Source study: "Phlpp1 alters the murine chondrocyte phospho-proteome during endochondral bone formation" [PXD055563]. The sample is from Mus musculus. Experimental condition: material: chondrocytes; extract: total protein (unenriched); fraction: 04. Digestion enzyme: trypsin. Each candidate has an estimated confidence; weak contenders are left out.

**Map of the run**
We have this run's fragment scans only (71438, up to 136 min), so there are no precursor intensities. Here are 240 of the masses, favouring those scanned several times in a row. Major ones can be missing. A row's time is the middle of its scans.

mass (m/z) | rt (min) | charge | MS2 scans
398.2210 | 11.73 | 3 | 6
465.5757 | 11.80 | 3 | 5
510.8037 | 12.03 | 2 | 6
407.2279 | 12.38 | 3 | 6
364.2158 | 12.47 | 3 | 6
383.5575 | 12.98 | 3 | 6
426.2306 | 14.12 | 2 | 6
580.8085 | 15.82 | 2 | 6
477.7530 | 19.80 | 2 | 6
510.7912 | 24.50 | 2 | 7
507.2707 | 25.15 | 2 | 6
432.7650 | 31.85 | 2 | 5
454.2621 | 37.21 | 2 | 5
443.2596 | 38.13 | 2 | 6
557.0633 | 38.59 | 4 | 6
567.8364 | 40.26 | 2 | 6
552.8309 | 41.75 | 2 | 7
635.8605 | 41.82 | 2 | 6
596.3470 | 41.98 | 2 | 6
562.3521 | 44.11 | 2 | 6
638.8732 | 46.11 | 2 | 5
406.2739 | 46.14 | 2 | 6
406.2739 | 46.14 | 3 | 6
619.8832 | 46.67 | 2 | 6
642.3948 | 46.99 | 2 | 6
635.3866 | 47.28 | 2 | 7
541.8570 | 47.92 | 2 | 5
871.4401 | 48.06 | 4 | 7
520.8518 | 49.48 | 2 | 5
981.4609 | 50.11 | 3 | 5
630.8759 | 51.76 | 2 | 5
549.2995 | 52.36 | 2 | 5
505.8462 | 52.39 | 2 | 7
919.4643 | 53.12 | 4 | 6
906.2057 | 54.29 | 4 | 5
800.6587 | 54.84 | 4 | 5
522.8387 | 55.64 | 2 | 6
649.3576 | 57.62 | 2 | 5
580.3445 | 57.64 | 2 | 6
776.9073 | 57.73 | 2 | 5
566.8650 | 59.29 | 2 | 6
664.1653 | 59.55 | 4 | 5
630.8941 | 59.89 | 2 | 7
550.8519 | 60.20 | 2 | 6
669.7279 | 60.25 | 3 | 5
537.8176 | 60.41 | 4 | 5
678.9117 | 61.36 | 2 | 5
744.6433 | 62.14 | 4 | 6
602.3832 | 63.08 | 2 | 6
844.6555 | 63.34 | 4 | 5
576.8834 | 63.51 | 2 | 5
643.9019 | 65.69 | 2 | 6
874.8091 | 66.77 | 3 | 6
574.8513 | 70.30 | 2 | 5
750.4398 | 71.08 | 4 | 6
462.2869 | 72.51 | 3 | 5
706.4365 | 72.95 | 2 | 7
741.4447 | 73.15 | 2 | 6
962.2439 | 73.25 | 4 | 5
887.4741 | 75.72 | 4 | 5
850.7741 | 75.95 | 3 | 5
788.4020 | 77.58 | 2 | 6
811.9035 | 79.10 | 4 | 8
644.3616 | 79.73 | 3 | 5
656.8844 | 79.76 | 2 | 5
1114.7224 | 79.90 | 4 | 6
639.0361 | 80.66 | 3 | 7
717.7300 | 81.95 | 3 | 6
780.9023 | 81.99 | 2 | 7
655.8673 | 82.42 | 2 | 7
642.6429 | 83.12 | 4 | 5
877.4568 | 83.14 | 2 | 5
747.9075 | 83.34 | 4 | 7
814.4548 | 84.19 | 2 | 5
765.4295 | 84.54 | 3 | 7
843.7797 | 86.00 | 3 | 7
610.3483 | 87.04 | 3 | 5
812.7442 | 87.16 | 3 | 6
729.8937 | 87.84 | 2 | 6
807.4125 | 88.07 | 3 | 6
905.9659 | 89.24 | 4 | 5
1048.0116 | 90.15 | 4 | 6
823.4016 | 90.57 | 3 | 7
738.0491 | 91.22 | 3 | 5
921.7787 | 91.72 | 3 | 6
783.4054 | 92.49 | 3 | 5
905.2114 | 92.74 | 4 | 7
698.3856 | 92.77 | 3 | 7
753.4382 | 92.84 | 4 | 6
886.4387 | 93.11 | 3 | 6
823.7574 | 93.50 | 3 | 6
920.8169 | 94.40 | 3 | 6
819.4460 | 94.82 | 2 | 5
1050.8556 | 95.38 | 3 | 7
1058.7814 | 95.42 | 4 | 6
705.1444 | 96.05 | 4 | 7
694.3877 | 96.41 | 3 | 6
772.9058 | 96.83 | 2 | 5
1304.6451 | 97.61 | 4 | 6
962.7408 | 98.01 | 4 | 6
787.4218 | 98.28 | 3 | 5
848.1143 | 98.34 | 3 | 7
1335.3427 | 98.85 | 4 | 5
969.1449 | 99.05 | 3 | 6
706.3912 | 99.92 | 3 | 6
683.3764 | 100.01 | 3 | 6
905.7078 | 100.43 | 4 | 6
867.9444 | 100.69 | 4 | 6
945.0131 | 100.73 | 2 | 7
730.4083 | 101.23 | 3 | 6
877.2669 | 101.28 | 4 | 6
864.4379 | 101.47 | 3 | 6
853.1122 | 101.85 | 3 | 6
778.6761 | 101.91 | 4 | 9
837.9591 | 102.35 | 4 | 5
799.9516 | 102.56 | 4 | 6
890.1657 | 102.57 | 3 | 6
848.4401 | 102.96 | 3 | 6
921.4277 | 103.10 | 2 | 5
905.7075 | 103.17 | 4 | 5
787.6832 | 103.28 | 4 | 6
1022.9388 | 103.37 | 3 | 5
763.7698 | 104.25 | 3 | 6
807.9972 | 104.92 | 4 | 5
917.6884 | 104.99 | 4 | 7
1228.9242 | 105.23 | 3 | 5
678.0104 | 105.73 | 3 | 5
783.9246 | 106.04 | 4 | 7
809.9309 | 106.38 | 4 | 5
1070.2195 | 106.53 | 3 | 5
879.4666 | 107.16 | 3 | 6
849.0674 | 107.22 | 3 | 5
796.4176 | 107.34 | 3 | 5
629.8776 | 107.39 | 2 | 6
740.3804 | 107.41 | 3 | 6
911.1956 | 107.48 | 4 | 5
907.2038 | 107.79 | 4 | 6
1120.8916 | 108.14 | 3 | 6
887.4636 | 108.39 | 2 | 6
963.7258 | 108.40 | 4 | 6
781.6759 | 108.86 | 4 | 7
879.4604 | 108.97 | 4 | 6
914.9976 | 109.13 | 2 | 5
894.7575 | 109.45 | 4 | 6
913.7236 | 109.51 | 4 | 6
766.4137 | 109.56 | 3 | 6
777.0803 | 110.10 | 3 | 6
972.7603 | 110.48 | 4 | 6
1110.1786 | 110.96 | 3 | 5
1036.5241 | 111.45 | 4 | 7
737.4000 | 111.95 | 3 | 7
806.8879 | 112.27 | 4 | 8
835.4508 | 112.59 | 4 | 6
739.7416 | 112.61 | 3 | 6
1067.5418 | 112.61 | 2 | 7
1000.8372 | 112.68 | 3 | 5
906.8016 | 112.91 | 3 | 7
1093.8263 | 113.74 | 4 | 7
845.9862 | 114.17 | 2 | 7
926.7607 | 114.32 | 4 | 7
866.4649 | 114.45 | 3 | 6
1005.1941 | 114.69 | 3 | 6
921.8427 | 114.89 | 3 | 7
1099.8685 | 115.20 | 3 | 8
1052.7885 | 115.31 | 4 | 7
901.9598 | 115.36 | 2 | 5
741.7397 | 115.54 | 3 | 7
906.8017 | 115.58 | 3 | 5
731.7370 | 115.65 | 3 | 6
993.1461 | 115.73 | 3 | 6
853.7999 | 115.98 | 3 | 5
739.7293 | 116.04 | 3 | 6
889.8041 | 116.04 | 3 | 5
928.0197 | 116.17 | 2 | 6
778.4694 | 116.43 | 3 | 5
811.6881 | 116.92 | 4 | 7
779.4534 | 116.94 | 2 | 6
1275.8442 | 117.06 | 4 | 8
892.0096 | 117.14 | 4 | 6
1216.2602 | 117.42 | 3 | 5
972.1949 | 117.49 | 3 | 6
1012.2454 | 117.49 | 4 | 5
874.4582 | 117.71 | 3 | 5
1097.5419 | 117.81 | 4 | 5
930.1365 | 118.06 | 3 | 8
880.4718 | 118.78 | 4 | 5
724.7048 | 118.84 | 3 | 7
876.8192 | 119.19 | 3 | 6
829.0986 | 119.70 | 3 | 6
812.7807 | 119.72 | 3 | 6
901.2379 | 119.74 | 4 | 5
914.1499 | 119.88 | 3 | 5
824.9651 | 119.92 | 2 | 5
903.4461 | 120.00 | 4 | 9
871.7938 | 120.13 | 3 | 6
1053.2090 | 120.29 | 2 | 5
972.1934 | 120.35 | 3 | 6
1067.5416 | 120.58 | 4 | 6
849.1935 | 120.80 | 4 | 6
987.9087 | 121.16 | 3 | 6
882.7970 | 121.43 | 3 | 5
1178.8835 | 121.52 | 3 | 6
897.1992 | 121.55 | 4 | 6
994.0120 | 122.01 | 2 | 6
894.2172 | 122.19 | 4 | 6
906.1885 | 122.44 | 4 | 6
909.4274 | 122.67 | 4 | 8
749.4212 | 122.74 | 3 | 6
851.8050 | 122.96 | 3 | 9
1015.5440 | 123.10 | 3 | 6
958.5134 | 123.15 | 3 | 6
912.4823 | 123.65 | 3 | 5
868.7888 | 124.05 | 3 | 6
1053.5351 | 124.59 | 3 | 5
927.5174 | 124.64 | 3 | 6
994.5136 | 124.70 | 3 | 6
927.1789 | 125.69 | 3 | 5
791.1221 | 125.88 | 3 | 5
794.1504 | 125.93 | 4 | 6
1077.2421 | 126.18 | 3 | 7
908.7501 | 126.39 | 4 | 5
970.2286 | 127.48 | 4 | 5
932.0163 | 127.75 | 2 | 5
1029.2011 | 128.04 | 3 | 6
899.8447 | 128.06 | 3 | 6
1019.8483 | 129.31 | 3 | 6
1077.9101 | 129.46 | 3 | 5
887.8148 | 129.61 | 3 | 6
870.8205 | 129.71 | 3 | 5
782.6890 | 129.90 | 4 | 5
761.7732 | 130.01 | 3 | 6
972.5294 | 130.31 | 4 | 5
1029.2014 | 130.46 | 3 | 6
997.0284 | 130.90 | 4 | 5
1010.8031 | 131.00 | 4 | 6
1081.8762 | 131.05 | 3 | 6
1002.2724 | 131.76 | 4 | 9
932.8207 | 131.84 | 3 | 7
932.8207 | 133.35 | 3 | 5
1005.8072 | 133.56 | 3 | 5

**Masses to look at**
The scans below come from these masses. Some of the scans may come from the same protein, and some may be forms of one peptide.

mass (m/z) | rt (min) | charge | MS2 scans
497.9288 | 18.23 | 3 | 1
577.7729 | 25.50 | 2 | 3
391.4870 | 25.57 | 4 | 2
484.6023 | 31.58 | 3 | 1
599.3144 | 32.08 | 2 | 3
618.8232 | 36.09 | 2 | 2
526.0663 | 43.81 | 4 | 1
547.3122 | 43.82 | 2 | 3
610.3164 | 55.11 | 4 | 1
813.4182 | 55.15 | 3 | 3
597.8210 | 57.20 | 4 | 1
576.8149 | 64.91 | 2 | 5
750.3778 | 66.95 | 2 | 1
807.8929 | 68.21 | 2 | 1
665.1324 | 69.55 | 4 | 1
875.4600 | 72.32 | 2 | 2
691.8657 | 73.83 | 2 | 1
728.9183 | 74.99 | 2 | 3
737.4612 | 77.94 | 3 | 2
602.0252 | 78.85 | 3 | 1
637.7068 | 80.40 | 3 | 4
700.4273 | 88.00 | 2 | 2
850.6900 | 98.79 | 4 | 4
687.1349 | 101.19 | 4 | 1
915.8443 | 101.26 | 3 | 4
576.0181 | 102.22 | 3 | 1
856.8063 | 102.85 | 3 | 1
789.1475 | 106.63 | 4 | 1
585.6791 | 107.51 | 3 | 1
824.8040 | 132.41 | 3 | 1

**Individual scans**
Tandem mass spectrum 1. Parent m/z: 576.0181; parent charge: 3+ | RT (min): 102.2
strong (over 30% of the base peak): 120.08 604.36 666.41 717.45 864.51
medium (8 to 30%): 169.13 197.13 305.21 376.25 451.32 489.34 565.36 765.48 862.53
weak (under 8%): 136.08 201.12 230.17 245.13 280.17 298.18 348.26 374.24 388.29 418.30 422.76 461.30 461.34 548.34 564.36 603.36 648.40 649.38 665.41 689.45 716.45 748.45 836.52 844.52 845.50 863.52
Interpreted peaks:
* 451.32 = y1+
* 565.36 = y2+
* 666.41 = y3+
* 765.48 = y4+
* 862.53 = y5+
* 376.25 = b1+
* 489.34 = b2+
* 604.36 = b3+
* 717.45 = b4+
* 864.51 = b5+
* 548.34 = y2-NH3+
* 648.40 = y3-H2O+
* 649.38 = y3-NH3+
* 748.45 = y4-NH3+
* 374.24 = y4-H2O++
* 844.52 = y5-H2O+
* 845.50 = y5-NH3+
* 422.76 = y5-H2O++
* 348.26 = a1+
* 461.34 = a2+
* 689.45 = a4+
* 836.52 = a5+
* 863.52 = prec++
* 169.13 = int PV-CO
* 197.13 = int PV
* 201.12 = int VT
* 245.13 = int FP
* 280.17 = int PVT-H2O
* 298.18 = int PVT
* 120.08 = imm(F)
* 305.21 = cleaved tag
Best candidate: [TMTpro]-AIDIFPVTNK[TMTpro] (0.99)

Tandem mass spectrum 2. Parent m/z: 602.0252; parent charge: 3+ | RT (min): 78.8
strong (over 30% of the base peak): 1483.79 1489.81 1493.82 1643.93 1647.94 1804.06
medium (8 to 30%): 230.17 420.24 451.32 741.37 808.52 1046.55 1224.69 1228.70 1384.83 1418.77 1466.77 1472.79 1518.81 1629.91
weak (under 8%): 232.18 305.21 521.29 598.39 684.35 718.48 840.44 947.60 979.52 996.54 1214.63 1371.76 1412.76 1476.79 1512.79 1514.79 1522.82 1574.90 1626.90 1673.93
Interpreted peaks:
* 451.32 = y1+
* 598.39 = y2+
* 808.52 = y4+
* 1384.83 = y9+
* 420.24 = b1+
* 521.29 = b2+
* 684.35 = b3+
* 741.37 = b4+
* 840.44 = b5+
* 996.54 = b6+
* 947.60 = y5-NH3+
* 979.52 = b6-NH3+
* 1804.06 = prec+
* 305.21 = cleaved tag
Best candidate: [TMTpro]-DTYGVRPLFK[TMTpro] (0.99)

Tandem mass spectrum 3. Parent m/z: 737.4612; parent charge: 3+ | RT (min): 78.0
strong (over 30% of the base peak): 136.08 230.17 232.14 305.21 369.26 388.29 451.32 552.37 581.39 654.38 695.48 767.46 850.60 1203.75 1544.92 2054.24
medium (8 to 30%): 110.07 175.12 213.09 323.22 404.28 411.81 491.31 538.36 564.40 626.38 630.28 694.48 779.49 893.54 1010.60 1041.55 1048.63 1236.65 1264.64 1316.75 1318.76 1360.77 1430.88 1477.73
Interpreted peaks:
* 451.32 = y1+
* 552.37 = y2+
* 779.49 = y4+
* 893.54 = y5+
* 1360.77 = y9+
* 369.26 = b1++
* 850.60 = b2+
* 538.36 = b4++
* 305.21 = cleaved tag
Best candidate: [TMTpro]-K[TMTpro]IPQELNNITK[TMTpro] (0.99)

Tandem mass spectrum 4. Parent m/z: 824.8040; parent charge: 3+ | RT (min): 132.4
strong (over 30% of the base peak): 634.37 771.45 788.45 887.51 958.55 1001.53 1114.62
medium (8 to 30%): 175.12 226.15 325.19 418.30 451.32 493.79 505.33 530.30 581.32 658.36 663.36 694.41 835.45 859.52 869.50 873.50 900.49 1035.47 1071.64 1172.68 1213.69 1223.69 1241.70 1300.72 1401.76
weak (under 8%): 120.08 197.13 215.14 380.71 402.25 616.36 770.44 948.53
Interpreted peaks:
* 175.12 = y1+
* 402.25 = y3+
* 530.30 = y4+
* 658.36 = y5+
* 771.45 = y6+
* 900.49 = y7+
* 1001.53 = y8+
* 1114.62 = y9+
* 1213.69 = y10+
* 1300.72 = y11+
* 1401.76 = y12+
* 418.30 = b1+
* 505.33 = b2+
* 634.37 = b3+
* 788.45 = b5+
* 887.51 = b6+
* 958.55 = b7+
* 1071.64 = b8+
* 1172.68 = b9+
* 616.36 = b3-H2O+
* 770.44 = b5-H2O+
* 869.50 = b6-H2O+
* 1241.70 = b10-H2O+
* 859.52 = a6+
* 197.13 = int LT-H2O
* 215.14 = int LT
* 325.19 = int PGVA
Best candidate: [TMTpro]-ISEPGVALTSVLTELQQNLR (0.99)

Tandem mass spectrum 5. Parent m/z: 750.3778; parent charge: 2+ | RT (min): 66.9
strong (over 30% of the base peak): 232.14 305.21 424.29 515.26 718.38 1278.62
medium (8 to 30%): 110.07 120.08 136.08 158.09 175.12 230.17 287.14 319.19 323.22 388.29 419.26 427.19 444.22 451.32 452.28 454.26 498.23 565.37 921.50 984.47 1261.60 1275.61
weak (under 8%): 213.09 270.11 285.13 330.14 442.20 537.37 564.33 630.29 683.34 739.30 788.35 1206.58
Interpreted peaks:
* 175.12 = y1+
* 232.14 = y2+
* 444.22 = y4+
* 515.26 = y5+
* 630.29 = y6+
* 788.35 = y8+
* 452.28 = b1+
* 565.37 = b2+
* 158.09 = y1-NH3+
* 330.14 = y3-NH3+
* 427.19 = y4-NH3+
* 498.23 = y5-NH3+
* 984.47 = y10-CH4SO+
* 921.50 = b6-CH4SO+
* 424.29 = a1+
* 537.37 = a2+
* 718.38 = prec-CH4SO++
* 213.09 = int PD
* 270.11 = int PDG
* 120.08 = imm(F)
* 305.21 = cleaved tag
Best candidate: [TMTpro]-FLM[Oxidation]GTDAPDGR (0.99)

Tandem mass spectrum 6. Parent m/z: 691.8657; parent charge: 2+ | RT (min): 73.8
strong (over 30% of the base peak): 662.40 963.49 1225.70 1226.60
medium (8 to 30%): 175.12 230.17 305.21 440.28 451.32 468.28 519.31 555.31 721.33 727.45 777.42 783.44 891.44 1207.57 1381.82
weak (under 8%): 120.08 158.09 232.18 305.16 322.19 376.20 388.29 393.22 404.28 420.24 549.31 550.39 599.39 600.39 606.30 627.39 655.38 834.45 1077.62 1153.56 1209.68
Interpreted peaks:
* 175.12 = y1+
* 322.19 = y2+
* 393.22 = y3+
* 549.31 = y5+
* 662.40 = y6+
* 777.42 = y7+
* 963.49 = y9+
* 420.24 = b1+
* 606.30 = b3+
* 721.33 = b4+
* 891.44 = b6+
* 158.09 = y1-NH3+
* 305.16 = y2-NH3+
* 376.20 = y3-NH3+
* 120.08 = imm(F)
* 305.21 = cleaved tag
Best candidate: [TMTpro]-N[Deamidated]GEDLGVAFR (0.99)

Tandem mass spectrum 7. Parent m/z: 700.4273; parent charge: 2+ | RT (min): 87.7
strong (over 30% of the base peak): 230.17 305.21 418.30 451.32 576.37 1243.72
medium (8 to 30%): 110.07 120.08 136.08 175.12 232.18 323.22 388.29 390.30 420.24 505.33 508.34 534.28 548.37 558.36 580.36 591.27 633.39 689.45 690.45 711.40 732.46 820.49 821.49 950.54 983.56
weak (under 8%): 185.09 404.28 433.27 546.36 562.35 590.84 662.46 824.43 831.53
Interpreted peaks:
* 451.32 = y1+
* 580.36 = y2+
* 711.40 = y3+
* 418.30 = b1+
* 505.33 = b2+
* 576.37 = b3+
* 689.45 = b4+
* 820.49 = b5+
* 562.35 = y2-H2O+
* 558.36 = b3-H2O+
* 390.30 = a1+
* 548.37 = a3+
* 305.21 = cleaved tag
Best candidate: [TMTpro]-LSAIMEK[TMTpro] (0.99)

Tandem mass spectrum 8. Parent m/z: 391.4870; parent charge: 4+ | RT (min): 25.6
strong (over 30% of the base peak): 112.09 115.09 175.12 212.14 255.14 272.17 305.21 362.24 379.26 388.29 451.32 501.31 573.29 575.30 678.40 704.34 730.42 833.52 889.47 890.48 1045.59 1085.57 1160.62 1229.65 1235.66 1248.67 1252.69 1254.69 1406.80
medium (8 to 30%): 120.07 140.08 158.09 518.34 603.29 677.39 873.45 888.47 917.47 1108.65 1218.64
Interpreted peaks:
* 175.12 = y1+
* 272.17 = y2+
* 833.52 = y4+
* 1045.59 = y6+
* 362.24 = b1+
* 518.34 = b2+
* 730.42 = b4+
* 158.09 = y1-NH3+
* 255.14 = y2-NH3+
* 501.31 = b2-NH3+
* 112.09 = imm(R-NH3)
* 305.21 = cleaved tag
Best candidate: [TMTpro]-GRPDEK[TMTpro]PR (0.99)

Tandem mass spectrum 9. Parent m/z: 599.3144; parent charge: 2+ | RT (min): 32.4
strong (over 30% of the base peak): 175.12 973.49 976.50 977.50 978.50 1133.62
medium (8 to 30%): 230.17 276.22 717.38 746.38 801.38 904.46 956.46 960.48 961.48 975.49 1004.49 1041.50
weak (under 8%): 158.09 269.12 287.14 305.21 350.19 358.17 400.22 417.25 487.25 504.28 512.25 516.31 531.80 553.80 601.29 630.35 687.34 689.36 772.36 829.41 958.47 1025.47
Interpreted peaks:
* 175.12 = y1+
* 417.25 = y3+
* 504.28 = y4+
* 689.36 = y6+
* 746.38 = y7+
* 158.09 = y1-NH3+
* 287.14 = y2-NH3+
* 400.22 = y3-NH3+
* 487.25 = y4-NH3+
* 601.29 = y5-NH3+
* 516.31 = b3-CH4SO+
* 630.35 = b4-CH4SO+
* 717.38 = b5-CH4SO+
* 305.21 = cleaved tag
Best candidate: [TMTpro]-M[Oxidation]GANSLER (0.99)

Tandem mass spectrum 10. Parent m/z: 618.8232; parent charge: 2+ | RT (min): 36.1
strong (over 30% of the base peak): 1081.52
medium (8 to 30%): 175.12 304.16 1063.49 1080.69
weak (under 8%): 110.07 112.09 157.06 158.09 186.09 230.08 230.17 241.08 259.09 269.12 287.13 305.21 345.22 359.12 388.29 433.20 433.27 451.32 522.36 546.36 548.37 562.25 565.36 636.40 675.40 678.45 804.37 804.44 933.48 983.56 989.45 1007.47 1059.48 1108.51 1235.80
Interpreted peaks:
* 175.12 = y1+
* 304.16 = y2+
* 433.20 = y3+
* 562.25 = y4+
* 804.37 = y6+
* 433.27 = b1+
* 546.36 = b2+
* 675.40 = b3+
* 804.44 = b4+
* 933.48 = b5+
* 158.09 = y1-NH3+
* 287.13 = y2-NH3+
* 112.09 = imm(R-NH3)
* 305.21 = cleaved tag
Best candidate: [TMTpro]-QLEEEER (0.99)

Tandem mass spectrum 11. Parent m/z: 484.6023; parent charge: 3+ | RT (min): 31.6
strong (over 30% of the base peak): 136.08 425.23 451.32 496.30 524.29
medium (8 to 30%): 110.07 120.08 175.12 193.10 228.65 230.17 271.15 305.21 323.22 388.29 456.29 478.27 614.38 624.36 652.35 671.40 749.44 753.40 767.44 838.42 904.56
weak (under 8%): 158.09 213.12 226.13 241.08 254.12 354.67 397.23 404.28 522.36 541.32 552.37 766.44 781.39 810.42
Interpreted peaks:
* 451.32 = y1+
* 614.38 = y2+
* 671.40 = y3+
* 271.15 = b2+
* 425.23 = b4+
* 213.12 = b4++
* 524.29 = b5+
* 652.35 = b6+
* 781.39 = b7+
* 838.42 = b8+
* 254.12 = b2-NH3+
* 397.23 = a4+
* 496.30 = a5+
* 624.36 = a6+
* 753.40 = a7+
* 810.42 = a8+
* 136.08 = imm(Y)
* 305.21 = cleaved tag
Best candidate: RNPGVQEGYK[TMTpro] (0.99)

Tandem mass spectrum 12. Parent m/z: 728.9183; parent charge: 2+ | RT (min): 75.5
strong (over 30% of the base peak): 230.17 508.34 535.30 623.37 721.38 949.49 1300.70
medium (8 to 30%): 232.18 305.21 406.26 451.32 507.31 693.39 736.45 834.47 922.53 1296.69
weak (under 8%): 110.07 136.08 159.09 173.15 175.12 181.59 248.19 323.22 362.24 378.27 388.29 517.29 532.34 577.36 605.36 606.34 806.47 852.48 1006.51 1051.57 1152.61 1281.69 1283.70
Interpreted peaks:
* 451.32 = y1+
* 508.34 = y2+
* 623.37 = y3+
* 736.45 = y4+
* 922.53 = y5+
* 1051.57 = y6+
* 406.26 = b1+
* 535.30 = b2+
* 721.38 = b3+
* 834.47 = b4+
* 949.49 = b5+
* 1006.51 = b6+
* 605.36 = y3-H2O+
* 606.34 = y3-NH3+
* 517.29 = b2-H2O+
* 378.27 = a1+
* 507.31 = a2+
* 693.39 = a3+
* 806.47 = a4+
* 159.09 = imm(W)
* 305.21 = cleaved tag
Best candidate: [TMTpro]-TEWLDGK[TMTpro] (0.99)

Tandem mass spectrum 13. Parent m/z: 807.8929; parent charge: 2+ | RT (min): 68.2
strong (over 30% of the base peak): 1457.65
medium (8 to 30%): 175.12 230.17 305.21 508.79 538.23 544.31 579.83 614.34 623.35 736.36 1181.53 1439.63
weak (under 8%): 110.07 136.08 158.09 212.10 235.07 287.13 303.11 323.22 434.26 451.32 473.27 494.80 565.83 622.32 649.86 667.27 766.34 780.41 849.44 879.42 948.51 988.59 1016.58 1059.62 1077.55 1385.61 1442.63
Interpreted peaks:
* 175.12 = y1+
* 538.23 = y4+
* 667.27 = y5+
* 766.34 = y6+
* 879.42 = y7+
* 1181.53 = y10+
* 434.26 = b1+
* 622.32 = b3+
* 736.36 = b4+
* 849.44 = b5+
* 948.51 = b6+
* 1077.55 = b7+
* 158.09 = y1-NH3+
* 287.13 = y2-NH3+
* 303.11 = int GMN
* 305.21 = cleaved tag
Best candidate: [TMTpro]-EGMNIVEAM[Dioxidation]ER (0.85)

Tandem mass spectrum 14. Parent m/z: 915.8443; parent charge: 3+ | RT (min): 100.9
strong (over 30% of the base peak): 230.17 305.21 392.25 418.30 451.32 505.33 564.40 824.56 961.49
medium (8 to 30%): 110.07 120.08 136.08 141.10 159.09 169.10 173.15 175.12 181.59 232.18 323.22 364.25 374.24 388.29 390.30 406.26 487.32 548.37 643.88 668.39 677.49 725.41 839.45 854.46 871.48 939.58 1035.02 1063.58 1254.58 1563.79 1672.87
Interpreted peaks:
* 451.32 = y1+
* 564.40 = y2+
* 677.49 = y3+
* 824.56 = y4+
* 939.58 = y5+
* 392.25 = b1+
* 505.33 = b2+
* 668.39 = b3+
* 725.41 = b4+
* 854.46 = b5+
* 643.88 = b6++
* 839.45 = b9++
* 961.49 = b11++
* 1035.02 = b12++
* 487.32 = b2-H2O+
* 364.25 = a1+
* 120.08 = imm(F)
* 136.08 = imm(Y)
* 305.21 = cleaved tag
Best candidate: [TMTpro]-SIYGEK[TMTpro]FEDEN[Deamidated]FILK[TMTpro] (0.99)

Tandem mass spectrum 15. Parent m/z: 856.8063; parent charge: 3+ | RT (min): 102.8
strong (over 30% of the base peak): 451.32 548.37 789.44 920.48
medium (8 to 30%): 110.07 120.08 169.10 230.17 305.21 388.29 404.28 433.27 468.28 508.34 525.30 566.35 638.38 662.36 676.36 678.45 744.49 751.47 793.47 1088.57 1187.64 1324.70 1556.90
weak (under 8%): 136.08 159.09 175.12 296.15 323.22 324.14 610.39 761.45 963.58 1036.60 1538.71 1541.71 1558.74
Interpreted peaks:
* 451.32 = y1+
* 548.37 = y2+
* 744.49 = y4+
* 433.27 = b1+
* 676.36 = b3+
* 789.44 = b4+
* 920.48 = b5+
* 1088.57 = b7+
* 1187.64 = b8+
* 1324.70 = b9+
* 761.45 = a4+
* 169.10 = int PA
* 296.15 = int HW-CO
* 324.14 = int HW
* 110.07 = imm(H)
* 159.09 = imm(W)
* 305.21 = cleaved tag
Best candidate: [TMTpro]-QENLMPAVHWWQPVPK[TMTpro] (0.99)

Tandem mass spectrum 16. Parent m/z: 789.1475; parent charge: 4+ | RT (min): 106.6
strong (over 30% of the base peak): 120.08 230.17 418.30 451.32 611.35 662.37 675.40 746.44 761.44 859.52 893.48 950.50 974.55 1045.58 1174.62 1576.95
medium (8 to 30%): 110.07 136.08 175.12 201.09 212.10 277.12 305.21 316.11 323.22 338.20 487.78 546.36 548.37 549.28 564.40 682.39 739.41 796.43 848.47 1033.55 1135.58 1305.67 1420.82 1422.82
Interpreted peaks:
* 451.32 = y1+
* 611.35 = y2+
* 682.39 = y3+
* 739.41 = y4+
* 796.43 = y5+
* 893.48 = y6+
* 950.50 = y7+
* 1135.58 = y10+
* 418.30 = b1+
* 546.36 = b2+
* 675.40 = b3+
* 746.44 = b4+
* 859.52 = b5+
* 974.55 = b6+
* 1045.58 = b7+
* 1174.62 = b8+
* 1305.67 = b9+
* 201.09 = int EA
* 212.10 = int GPG
* 316.11 = int DAE
* 305.21 = cleaved tag
Best candidate: [TMTpro]-LQEALDAEMLEDEAGVGGAGPGGAC[Carbamidomethyl]K[TMTpro] (0.99)

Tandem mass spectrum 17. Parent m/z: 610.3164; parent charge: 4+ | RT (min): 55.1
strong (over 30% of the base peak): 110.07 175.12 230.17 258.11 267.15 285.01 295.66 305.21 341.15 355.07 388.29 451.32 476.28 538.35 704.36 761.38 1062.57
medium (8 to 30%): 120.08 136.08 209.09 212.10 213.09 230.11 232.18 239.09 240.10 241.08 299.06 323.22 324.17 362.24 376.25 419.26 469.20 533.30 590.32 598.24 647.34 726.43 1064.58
Interpreted peaks:
* 451.32 = y1+
* 538.35 = y2+
* 362.24 = b1+
* 419.26 = b2+
* 476.28 = b3+
* 533.30 = b4+
* 590.32 = b5+
* 647.34 = b6+
* 704.36 = b7+
* 761.38 = b8+
* 212.10 = int GGP
* 341.15 = int PGGE
* 469.20 = int PGGEQ
* 598.24 = int PGGEQE
* 305.21 = cleaved tag
Best candidate: [TMTpro]-GGGGGGGGPGGEQETQELASK[TMTpro] (0.99)

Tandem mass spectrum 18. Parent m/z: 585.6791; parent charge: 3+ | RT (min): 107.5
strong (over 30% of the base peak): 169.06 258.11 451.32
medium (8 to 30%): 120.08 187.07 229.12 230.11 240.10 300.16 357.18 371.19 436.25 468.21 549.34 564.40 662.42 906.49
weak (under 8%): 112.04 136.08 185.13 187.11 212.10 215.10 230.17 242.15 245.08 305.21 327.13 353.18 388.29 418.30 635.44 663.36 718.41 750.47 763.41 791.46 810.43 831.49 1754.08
Interpreted peaks:
* 451.32 = y1+
* 564.40 = y2+
* 635.44 = y3+
* 750.47 = y4+
* 436.25 = b1+
* 549.34 = b2+
* 662.42 = b3+
* 791.46 = b4+
* 906.49 = b5+
* 300.16 = int DAL
* 305.21 = cleaved tag
Best candidate: [TMTpro]-MLIEDVDALK[TMTpro] (0.99)

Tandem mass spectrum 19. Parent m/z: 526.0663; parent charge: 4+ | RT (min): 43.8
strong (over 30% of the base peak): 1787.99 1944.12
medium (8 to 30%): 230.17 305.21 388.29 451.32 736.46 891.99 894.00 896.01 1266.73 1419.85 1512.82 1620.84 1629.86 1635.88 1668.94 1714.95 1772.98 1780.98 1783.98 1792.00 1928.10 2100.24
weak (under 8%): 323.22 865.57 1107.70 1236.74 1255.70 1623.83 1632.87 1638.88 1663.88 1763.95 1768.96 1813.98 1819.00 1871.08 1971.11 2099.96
Interpreted peaks:
* 451.32 = y1+
* 736.46 = y3+
* 865.57 = b2+
* 1107.70 = b4+
* 1236.74 = b5+
* 305.21 = cleaved tag
Best candidate: [TMTpro]-K[TMTpro]QLEEEERK[TMTpro] (0.75) / [TMTpro]-QK[TMTpro]EIEEREK[TMTpro] (0.10)
The evidence is split between these peptides.

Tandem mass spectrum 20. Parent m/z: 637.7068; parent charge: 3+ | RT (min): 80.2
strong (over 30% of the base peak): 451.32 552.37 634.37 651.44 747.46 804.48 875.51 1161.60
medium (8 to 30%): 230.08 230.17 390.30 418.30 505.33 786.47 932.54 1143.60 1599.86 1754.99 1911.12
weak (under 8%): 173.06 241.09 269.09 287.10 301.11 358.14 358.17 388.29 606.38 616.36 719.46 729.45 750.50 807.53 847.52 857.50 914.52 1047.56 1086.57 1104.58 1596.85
Interpreted peaks:
* 451.32 = y1+
* 552.37 = y2+
* 651.44 = y3+
* 750.50 = y4+
* 807.53 = y5+
* 418.30 = b1+
* 505.33 = b2+
* 634.37 = b3+
* 747.46 = b4+
* 804.48 = b5+
* 875.51 = b6+
* 932.54 = b7+
* 1047.56 = b8+
* 1104.58 = b9+
* 1161.60 = b10+
* 847.52 = y6-NH3+
* 616.36 = b3-H2O+
* 729.45 = b4-H2O+
* 786.47 = b5-H2O+
* 857.50 = b6-H2O+
* 914.52 = b7-H2O+
* 1086.57 = b9-H2O+
* 1143.60 = b10-H2O+
* 390.30 = a1+
* 606.38 = a3+
* 719.46 = a4+
* 173.06 = int GN[Deamidated]
* 230.08 = int GN[Deamidated]G
* 287.10 = int GN[Deamidated]GG
* 301.11 = int GAGN[Deamidated]
Best candidate: [TMTpro]-ISELGAGN[Deamidated]GGVVTK[TMTpro] (0.98)

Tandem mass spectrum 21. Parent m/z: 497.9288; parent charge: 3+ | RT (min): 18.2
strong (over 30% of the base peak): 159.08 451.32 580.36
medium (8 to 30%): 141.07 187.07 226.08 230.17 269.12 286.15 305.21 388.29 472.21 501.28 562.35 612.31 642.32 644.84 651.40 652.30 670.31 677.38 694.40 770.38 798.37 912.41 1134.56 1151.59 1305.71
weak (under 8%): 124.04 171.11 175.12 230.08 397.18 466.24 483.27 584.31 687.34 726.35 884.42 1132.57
Interpreted peaks:
* 451.32 = y1+
* 580.36 = y2+
* 694.40 = y3+
* 1305.71 = y8+
* 187.07 = b2+
* 472.21 = b4+
* 670.31 = b6+
* 798.37 = b7+
* 912.41 = b8+
* 562.35 = y2-H2O+
* 677.38 = y3-NH3+
* 644.84 = y8-NH3++
* 652.30 = b6-H2O+
* 159.08 = a2+
* 642.32 = a6+
* 770.38 = a7+
* 884.42 = a8+
* 286.15 = int ER
* 483.27 = int RPTQ
* 305.21 = cleaved tag
Best candidate: GEERPTQNEK[TMTpro] (0.99)

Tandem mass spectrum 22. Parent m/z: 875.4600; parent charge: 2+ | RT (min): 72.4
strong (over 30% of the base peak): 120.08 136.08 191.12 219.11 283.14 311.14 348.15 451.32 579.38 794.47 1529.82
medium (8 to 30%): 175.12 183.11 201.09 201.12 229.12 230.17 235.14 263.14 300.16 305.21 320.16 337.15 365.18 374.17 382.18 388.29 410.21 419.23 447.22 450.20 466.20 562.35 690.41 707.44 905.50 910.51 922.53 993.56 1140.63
Interpreted peaks:
* 451.32 = y1+
* 579.38 = y2+
* 707.44 = y3+
* 794.47 = y4+
* 922.53 = y5+
* 993.56 = y6+
* 1140.63 = y7+
* 219.11 = b2+
* 348.15 = b3+
* 447.22 = b4+
* 562.35 = y2-NH3+
* 690.41 = y3-NH3+
* 905.50 = y5-NH3+
* 191.12 = a2+
* 320.16 = a3+
* 419.23 = a4+
* 201.09 = int AE
* 201.12 = int EV-CO
* 229.12 = int EV
* 235.14 = int VY-CO
* 263.14 = int VY
* 283.14 = int YF-CO
* 300.16 = int AEV
* 311.14 = int YF
* 382.18 = int YFA
* 410.21 = int VYF
* 120.08 = imm(F)
* 136.08 = imm(Y)
* 305.21 = cleaved tag
Best candidate: FAEVYFAQSQQK[TMTpro] (0.99)

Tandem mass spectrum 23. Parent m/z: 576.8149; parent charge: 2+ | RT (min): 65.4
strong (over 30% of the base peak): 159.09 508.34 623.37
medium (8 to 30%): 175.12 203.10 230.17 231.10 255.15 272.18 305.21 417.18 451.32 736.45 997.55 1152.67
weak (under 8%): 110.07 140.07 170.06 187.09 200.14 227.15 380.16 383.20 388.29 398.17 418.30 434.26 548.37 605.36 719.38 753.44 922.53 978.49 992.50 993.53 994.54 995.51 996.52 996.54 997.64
Compared with scan 12, the neutral mass is about 304.21 Da lighter. The peaks in common include scan 12's y1+, y2+, y3+, y4+ and y5+. Shifted by that mass: scan 12's b2+ to 231.10, b3+ to 417.18.
Interpreted peaks:
* 451.32 = y1+
* 508.34 = y2+
* 623.37 = y3+
* 736.45 = y4+
* 922.53 = y5+
* 231.10 = b2+
* 417.18 = b3+
* 605.36 = y3-H2O+
* 203.10 = a2+
* 159.09 = imm(W)
* 305.21 = cleaved tag
Best candidate: TEWLDGK[TMTpro] (0.98)

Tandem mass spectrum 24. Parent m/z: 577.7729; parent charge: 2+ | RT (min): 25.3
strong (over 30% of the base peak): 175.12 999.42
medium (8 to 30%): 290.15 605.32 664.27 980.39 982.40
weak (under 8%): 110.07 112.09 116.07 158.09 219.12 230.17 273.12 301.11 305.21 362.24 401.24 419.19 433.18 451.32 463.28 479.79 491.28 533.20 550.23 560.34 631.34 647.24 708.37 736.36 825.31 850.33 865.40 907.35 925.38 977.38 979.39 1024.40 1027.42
Interpreted peaks:
* 175.12 = y1+
* 290.15 = y2+
* 419.19 = y3+
* 550.23 = y4+
* 664.27 = y5+
* 362.24 = b1+
* 491.28 = b2+
* 605.32 = b3+
* 736.36 = b4+
* 865.40 = b5+
* 158.09 = y1-NH3+
* 273.12 = y2-NH3+
* 533.20 = y4-NH3+
* 647.24 = y5-NH3+
* 463.28 = a2+
* 708.37 = a4+
* 112.09 = imm(R-NH3)
* 305.21 = cleaved tag
Best candidate: [TMTpro]-GENMEDR (0.99)

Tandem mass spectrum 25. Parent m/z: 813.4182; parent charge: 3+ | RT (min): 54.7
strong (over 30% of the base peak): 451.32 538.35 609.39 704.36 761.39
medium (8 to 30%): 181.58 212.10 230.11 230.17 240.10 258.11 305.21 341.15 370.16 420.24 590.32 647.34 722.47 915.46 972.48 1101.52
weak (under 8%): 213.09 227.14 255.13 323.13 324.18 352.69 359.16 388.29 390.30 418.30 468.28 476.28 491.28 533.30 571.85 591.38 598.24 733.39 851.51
Same neutral mass as scan 17, at another charge and at about the same time. The peaks in common include that scan's b3+, b4+, b5+, b6+, b7+, b8+, y1+ and y2+.
Interpreted peaks:
* 451.32 = y1+
* 538.35 = y2+
* 609.39 = y3+
* 722.47 = y4+
* 851.51 = y5+
* 476.28 = b3+
* 533.30 = b4+
* 590.32 = b5+
* 647.34 = b6+
* 704.36 = b7+
* 761.39 = b8+
* 915.46 = b10+
* 972.48 = b11+
* 1101.52 = b12+
* 591.38 = y3-H2O+
* 733.39 = a8+
* 212.10 = int GGP
* 230.11 = int TQ
* 240.10 = int EQ-H2O
* 258.11 = int EQ
* 341.15 = int PGGE
* 359.16 = int QET
* 598.24 = int PGGEQE
* 305.21 = cleaved tag
Best candidate: [TMTpro]-GGGGGGGGPGGEQETQELASK[TMTpro] (0.99)

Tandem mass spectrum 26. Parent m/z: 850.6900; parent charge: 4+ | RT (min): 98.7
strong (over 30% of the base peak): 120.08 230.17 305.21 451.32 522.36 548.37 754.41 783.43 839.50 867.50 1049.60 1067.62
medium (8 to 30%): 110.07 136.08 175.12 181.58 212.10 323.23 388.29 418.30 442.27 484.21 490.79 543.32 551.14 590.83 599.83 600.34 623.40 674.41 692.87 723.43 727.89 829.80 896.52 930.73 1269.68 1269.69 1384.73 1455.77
Interpreted peaks:
* 451.32 = y1+
* 522.36 = y2+
* 623.40 = y3+
* 783.43 = y4+
* 896.52 = y5+
* 442.27 = b1+
* 543.32 = b2+
* 600.34 = b3+
* 754.41 = b5+
* 867.50 = b6+
* 490.79 = b7++
* 1067.62 = b8+
* 599.83 = b9++
* 1269.69 = b10+
* 727.89 = b12++
* 1049.60 = b8-H2O+
* 590.83 = b9-H2O++
* 839.50 = a6+
* 212.10 = int PN
* 484.21 = int PNTNG
* 110.07 = imm(H)
* 120.08 = imm(F)
* 305.21 = cleaved tag
Best candidate: [TMTpro]-HTGPGILSMANAGPNTNGSQFFIC[Carbamidomethyl]TAK[TMTpro] (0.99)

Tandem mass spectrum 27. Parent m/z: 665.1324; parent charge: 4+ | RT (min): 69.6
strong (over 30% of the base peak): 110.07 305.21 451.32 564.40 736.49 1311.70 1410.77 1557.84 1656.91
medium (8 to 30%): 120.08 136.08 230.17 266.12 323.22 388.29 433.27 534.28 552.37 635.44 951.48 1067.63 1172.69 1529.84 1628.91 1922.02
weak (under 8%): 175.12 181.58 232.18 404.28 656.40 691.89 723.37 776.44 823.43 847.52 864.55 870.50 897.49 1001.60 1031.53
Interpreted peaks:
* 451.32 = y1+
* 564.40 = y2+
* 635.44 = y3+
* 736.49 = y4+
* 864.55 = y5+
* 1001.60 = y6+
* 534.28 = b2+
* 1067.63 = b4+
* 1311.70 = b6+
* 1410.77 = b7+
* 1557.84 = b8+
* 1656.91 = b9+
* 897.49 = b10++
* 1922.02 = b11+
* 847.52 = y5-NH3+
* 1529.84 = a8+
* 1628.91 = a9+
* 266.12 = int HQ
* 776.44 = int K[TMTpro]EDV
* 110.07 = imm(H)
* 120.08 = imm(F)
* 305.21 = cleaved tag
Best candidate: [TMTpro]-NDTK[TMTpro]EDVFVHQTAIK[TMTpro] (0.99)

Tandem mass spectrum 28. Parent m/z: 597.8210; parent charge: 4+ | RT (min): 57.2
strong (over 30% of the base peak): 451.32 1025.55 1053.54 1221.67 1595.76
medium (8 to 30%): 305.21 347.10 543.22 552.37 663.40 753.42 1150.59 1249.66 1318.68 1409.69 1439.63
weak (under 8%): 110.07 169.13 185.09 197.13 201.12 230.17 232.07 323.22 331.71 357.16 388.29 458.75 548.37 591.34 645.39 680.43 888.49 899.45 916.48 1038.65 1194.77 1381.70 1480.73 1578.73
Interpreted peaks:
* 451.32 = y1+
* 552.37 = y2+
* 680.43 = y3+
* 753.42 = b3+
* 916.48 = b4+
* 458.75 = b4++
* 1053.54 = b5+
* 1150.59 = b6+
* 1249.66 = b7+
* 1409.69 = b8+
* 1480.73 = b9+
* 1595.76 = b10+
* 663.40 = y3-NH3+
* 331.71 = y3-H2O++
* 899.45 = b4-NH3+
* 1578.73 = b10-NH3+
* 888.49 = a4+
* 1025.55 = a5+
* 1221.67 = a7+
* 1381.70 = a8+
* 169.13 = int PV-CO
* 197.13 = int PV
* 232.07 = int C[Carbamidomethyl]A
* 347.10 = int C[Carbamidomethyl]AD
* 357.16 = int PVC[Carbamidomethyl]
* 543.22 = int PVC[Carbamidomethyl]AD
* 110.07 = imm(H)
* 305.21 = cleaved tag
Best candidate: [TMTpro]-RYEYHPVC[Carbamidomethyl]ADLQTK[TMTpro] (0.99)

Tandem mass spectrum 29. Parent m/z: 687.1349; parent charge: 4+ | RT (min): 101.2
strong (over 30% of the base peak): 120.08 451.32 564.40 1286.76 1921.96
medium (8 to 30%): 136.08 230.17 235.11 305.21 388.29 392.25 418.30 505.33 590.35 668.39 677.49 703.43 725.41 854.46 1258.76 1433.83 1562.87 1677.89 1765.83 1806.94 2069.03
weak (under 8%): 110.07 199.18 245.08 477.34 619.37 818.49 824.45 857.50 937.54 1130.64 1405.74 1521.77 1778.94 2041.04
The same neutral mass as scan 14, in a different charge state and at about the same time. Shared peaks include scan 14's b1+, b2+, b3+, b4+, b5+, y1+, y2+ and y3+.
Interpreted peaks:
* 451.32 = y1+
* 564.40 = y2+
* 677.49 = y3+
* 392.25 = b1+
* 505.33 = b2+
* 668.39 = b3+
* 725.41 = b4+
* 854.46 = b5+
* 1286.76 = b6+
* 1433.83 = b7+
* 1562.87 = b8+
* 1677.89 = b9+
* 1806.94 = b10+
* 1921.96 = b11+
* 2069.03 = b12+
* 477.34 = a2+
* 1258.76 = a6+
* 1778.94 = a10+
* 2041.04 = a12+
* 245.08 = int ED
* 619.37 = int GEK[TMTpro]
* 824.45 = int K[TMTpro]FED
* 120.08 = imm(F)
* 136.08 = imm(Y)
* 305.21 = cleaved tag
Best candidate: [TMTpro]-SIYGEK[TMTpro]FEDEN[Deamidated]FILK[TMTpro] (0.95)

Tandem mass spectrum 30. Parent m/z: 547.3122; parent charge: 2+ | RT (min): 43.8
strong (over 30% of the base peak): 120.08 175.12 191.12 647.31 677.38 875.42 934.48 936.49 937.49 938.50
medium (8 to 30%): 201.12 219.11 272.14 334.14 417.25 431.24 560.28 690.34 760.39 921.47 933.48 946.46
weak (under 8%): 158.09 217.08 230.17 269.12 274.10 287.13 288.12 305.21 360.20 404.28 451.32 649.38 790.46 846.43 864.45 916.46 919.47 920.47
Interpreted peaks:
* 175.12 = y1+
* 417.25 = y3+
* 690.34 = y6+
* 404.28 = b1+
* 677.38 = b4+
* 790.46 = b5+
* 158.09 = y1-NH3+
* 287.13 = y2-NH3+
* 649.38 = a4+
* 305.21 = cleaved tag
Best candidate: [TMTpro]-VGSEIER (0.95)

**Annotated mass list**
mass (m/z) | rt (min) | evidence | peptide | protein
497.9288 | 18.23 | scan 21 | GEERPTQNEK[TMTpro] | Hnrnpm
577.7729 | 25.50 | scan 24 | [TMTpro]-GENMEDR | Hdgfl2
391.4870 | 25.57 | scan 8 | [TMTpro]-GRPDEK[TMTpro]PR | Hdgfl2
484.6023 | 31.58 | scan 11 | RNPGVQEGYK[TMTpro] | Paics
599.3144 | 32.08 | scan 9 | [TMTpro]-M[Oxidation]GANSLER | Hnrnpm
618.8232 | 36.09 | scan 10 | [TMTpro]-QLEEEER | Mphosph6
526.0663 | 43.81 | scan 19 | [TMTpro]-K[TMTpro]QLEEEERK[TMTpro] (uncertain) | Mphosph6, if the peptide is right
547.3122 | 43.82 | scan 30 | [TMTpro]-VGSEIER | Hnrnpm
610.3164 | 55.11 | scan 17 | [TMTpro]-GGGGGGGGPGGEQETQELASK[TMTpro] | Purb
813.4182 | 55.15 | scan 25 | [TMTpro]-GGGGGGGGPGGEQETQELASK[TMTpro] | Purb
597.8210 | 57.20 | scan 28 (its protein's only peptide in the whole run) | [TMTpro]-RYEYHPVC[Carbamidomethyl]ADLQTK[TMTpro] | Chchd3 (rests on one peptide)
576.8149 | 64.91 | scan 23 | TEWLDGK[TMTpro] | Ppia
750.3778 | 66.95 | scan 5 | [TMTpro]-FLM[Oxidation]GTDAPDGR | Sumf2
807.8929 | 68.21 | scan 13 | [TMTpro]-EGMNIVEAM[Dioxidation]ER | Ppia
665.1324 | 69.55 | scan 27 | [TMTpro]-NDTK[TMTpro]EDVFVHQTAIK[TMTpro] | Ybx1 (or a close relative)
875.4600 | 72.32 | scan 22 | FAEVYFAQSQQK[TMTpro] | Mlec
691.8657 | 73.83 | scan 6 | [TMTpro]-N[Deamidated]GEDLGVAFR | Hnrnpul2
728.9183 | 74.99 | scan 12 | [TMTpro]-TEWLDGK[TMTpro] | Ppia
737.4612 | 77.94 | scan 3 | [TMTpro]-K[TMTpro]IPQELNNITK[TMTpro] | Rbm27
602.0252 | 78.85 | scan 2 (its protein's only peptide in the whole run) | [TMTpro]-DTYGVRPLFK[TMTpro] | Asns (rests on one peptide)
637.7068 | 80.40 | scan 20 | [TMTpro]-ISELGAGN[Deamidated]GGVVTK[TMTpro] | Map2k2
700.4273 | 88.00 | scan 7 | [TMTpro]-LSAIMEK[TMTpro] | Ak1
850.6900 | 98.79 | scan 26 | [TMTpro]-HTGPGILSMANAGPNTNGSQFFIC[Carbamidomethyl]TAK[TMTpro] | Ppia
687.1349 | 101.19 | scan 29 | [TMTpro]-SIYGEK[TMTpro]FEDEN[Deamidated]FILK[TMTpro] | Ppia
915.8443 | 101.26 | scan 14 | [TMTpro]-SIYGEK[TMTpro]FEDEN[Deamidated]FILK[TMTpro] | Ppia
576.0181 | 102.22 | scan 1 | [TMTpro]-AIDIFPVTNK[TMTpro] | Sumf2
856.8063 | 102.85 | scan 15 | [TMTpro]-QENLMPAVHWWQPVPK[TMTpro] | Sumf2
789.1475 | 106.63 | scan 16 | [TMTpro]-LQEALDAEMLEDEAGVGGAGPGGAC[Carbamidomethyl]K[TMTpro] | Hnrnpul2
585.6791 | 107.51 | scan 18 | [TMTpro]-MLIEDVDALK[TMTpro] | Rbm27
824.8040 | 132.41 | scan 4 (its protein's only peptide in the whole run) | [TMTpro]-ISEPGVALTSVLTELQQNLR | Ap4e1 (rests on one peptide)

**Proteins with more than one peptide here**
- Scans 1, 5 and 15: 3 peptides of Inactive C-alpha-formylglycine-generating enzyme 2 (Sumf2, Q8BPG6). These scans cover residues 46-56, 71-80 and 115-130 of its 308 residues.
- Scans 3 and 18: 2 peptides of RNA-binding protein 27 (Rbm27, Q5SFM8). These scans cover residues 1-10 and 606-616 of its 1060 residues.
- Scans 6 and 16: 2 peptides of Heterogeneous nuclear ribonucleoprotein U-like protein 2 (Hnrnpul2, Q00PI9). These scans cover residues 33-58 and 377-386 of its 745 residues.
- Scans 8 and 24: 2 peptides of Hepatoma-derived growth factor-related protein 2 (Hdgfl2, Q3UMU9). These scans cover residues 430-437 and 606-612 of its 669 residues.
- Scans 9, 21 and 30: 3 peptides of Heterogeneous nuclear ribonucleoprotein M (Hnrnpm, Q9D0E1). These scans cover residues 38-47, 429-435 and 570-577 of its 729 residues.
- Scans 12, 13, 14, 23, 26 and 29: 4 peptides of Peptidyl-prolyl cis-trans isomerase A (Ppia, P17742). These scans cover residues 77-125 and 134-144 of its 164 residues.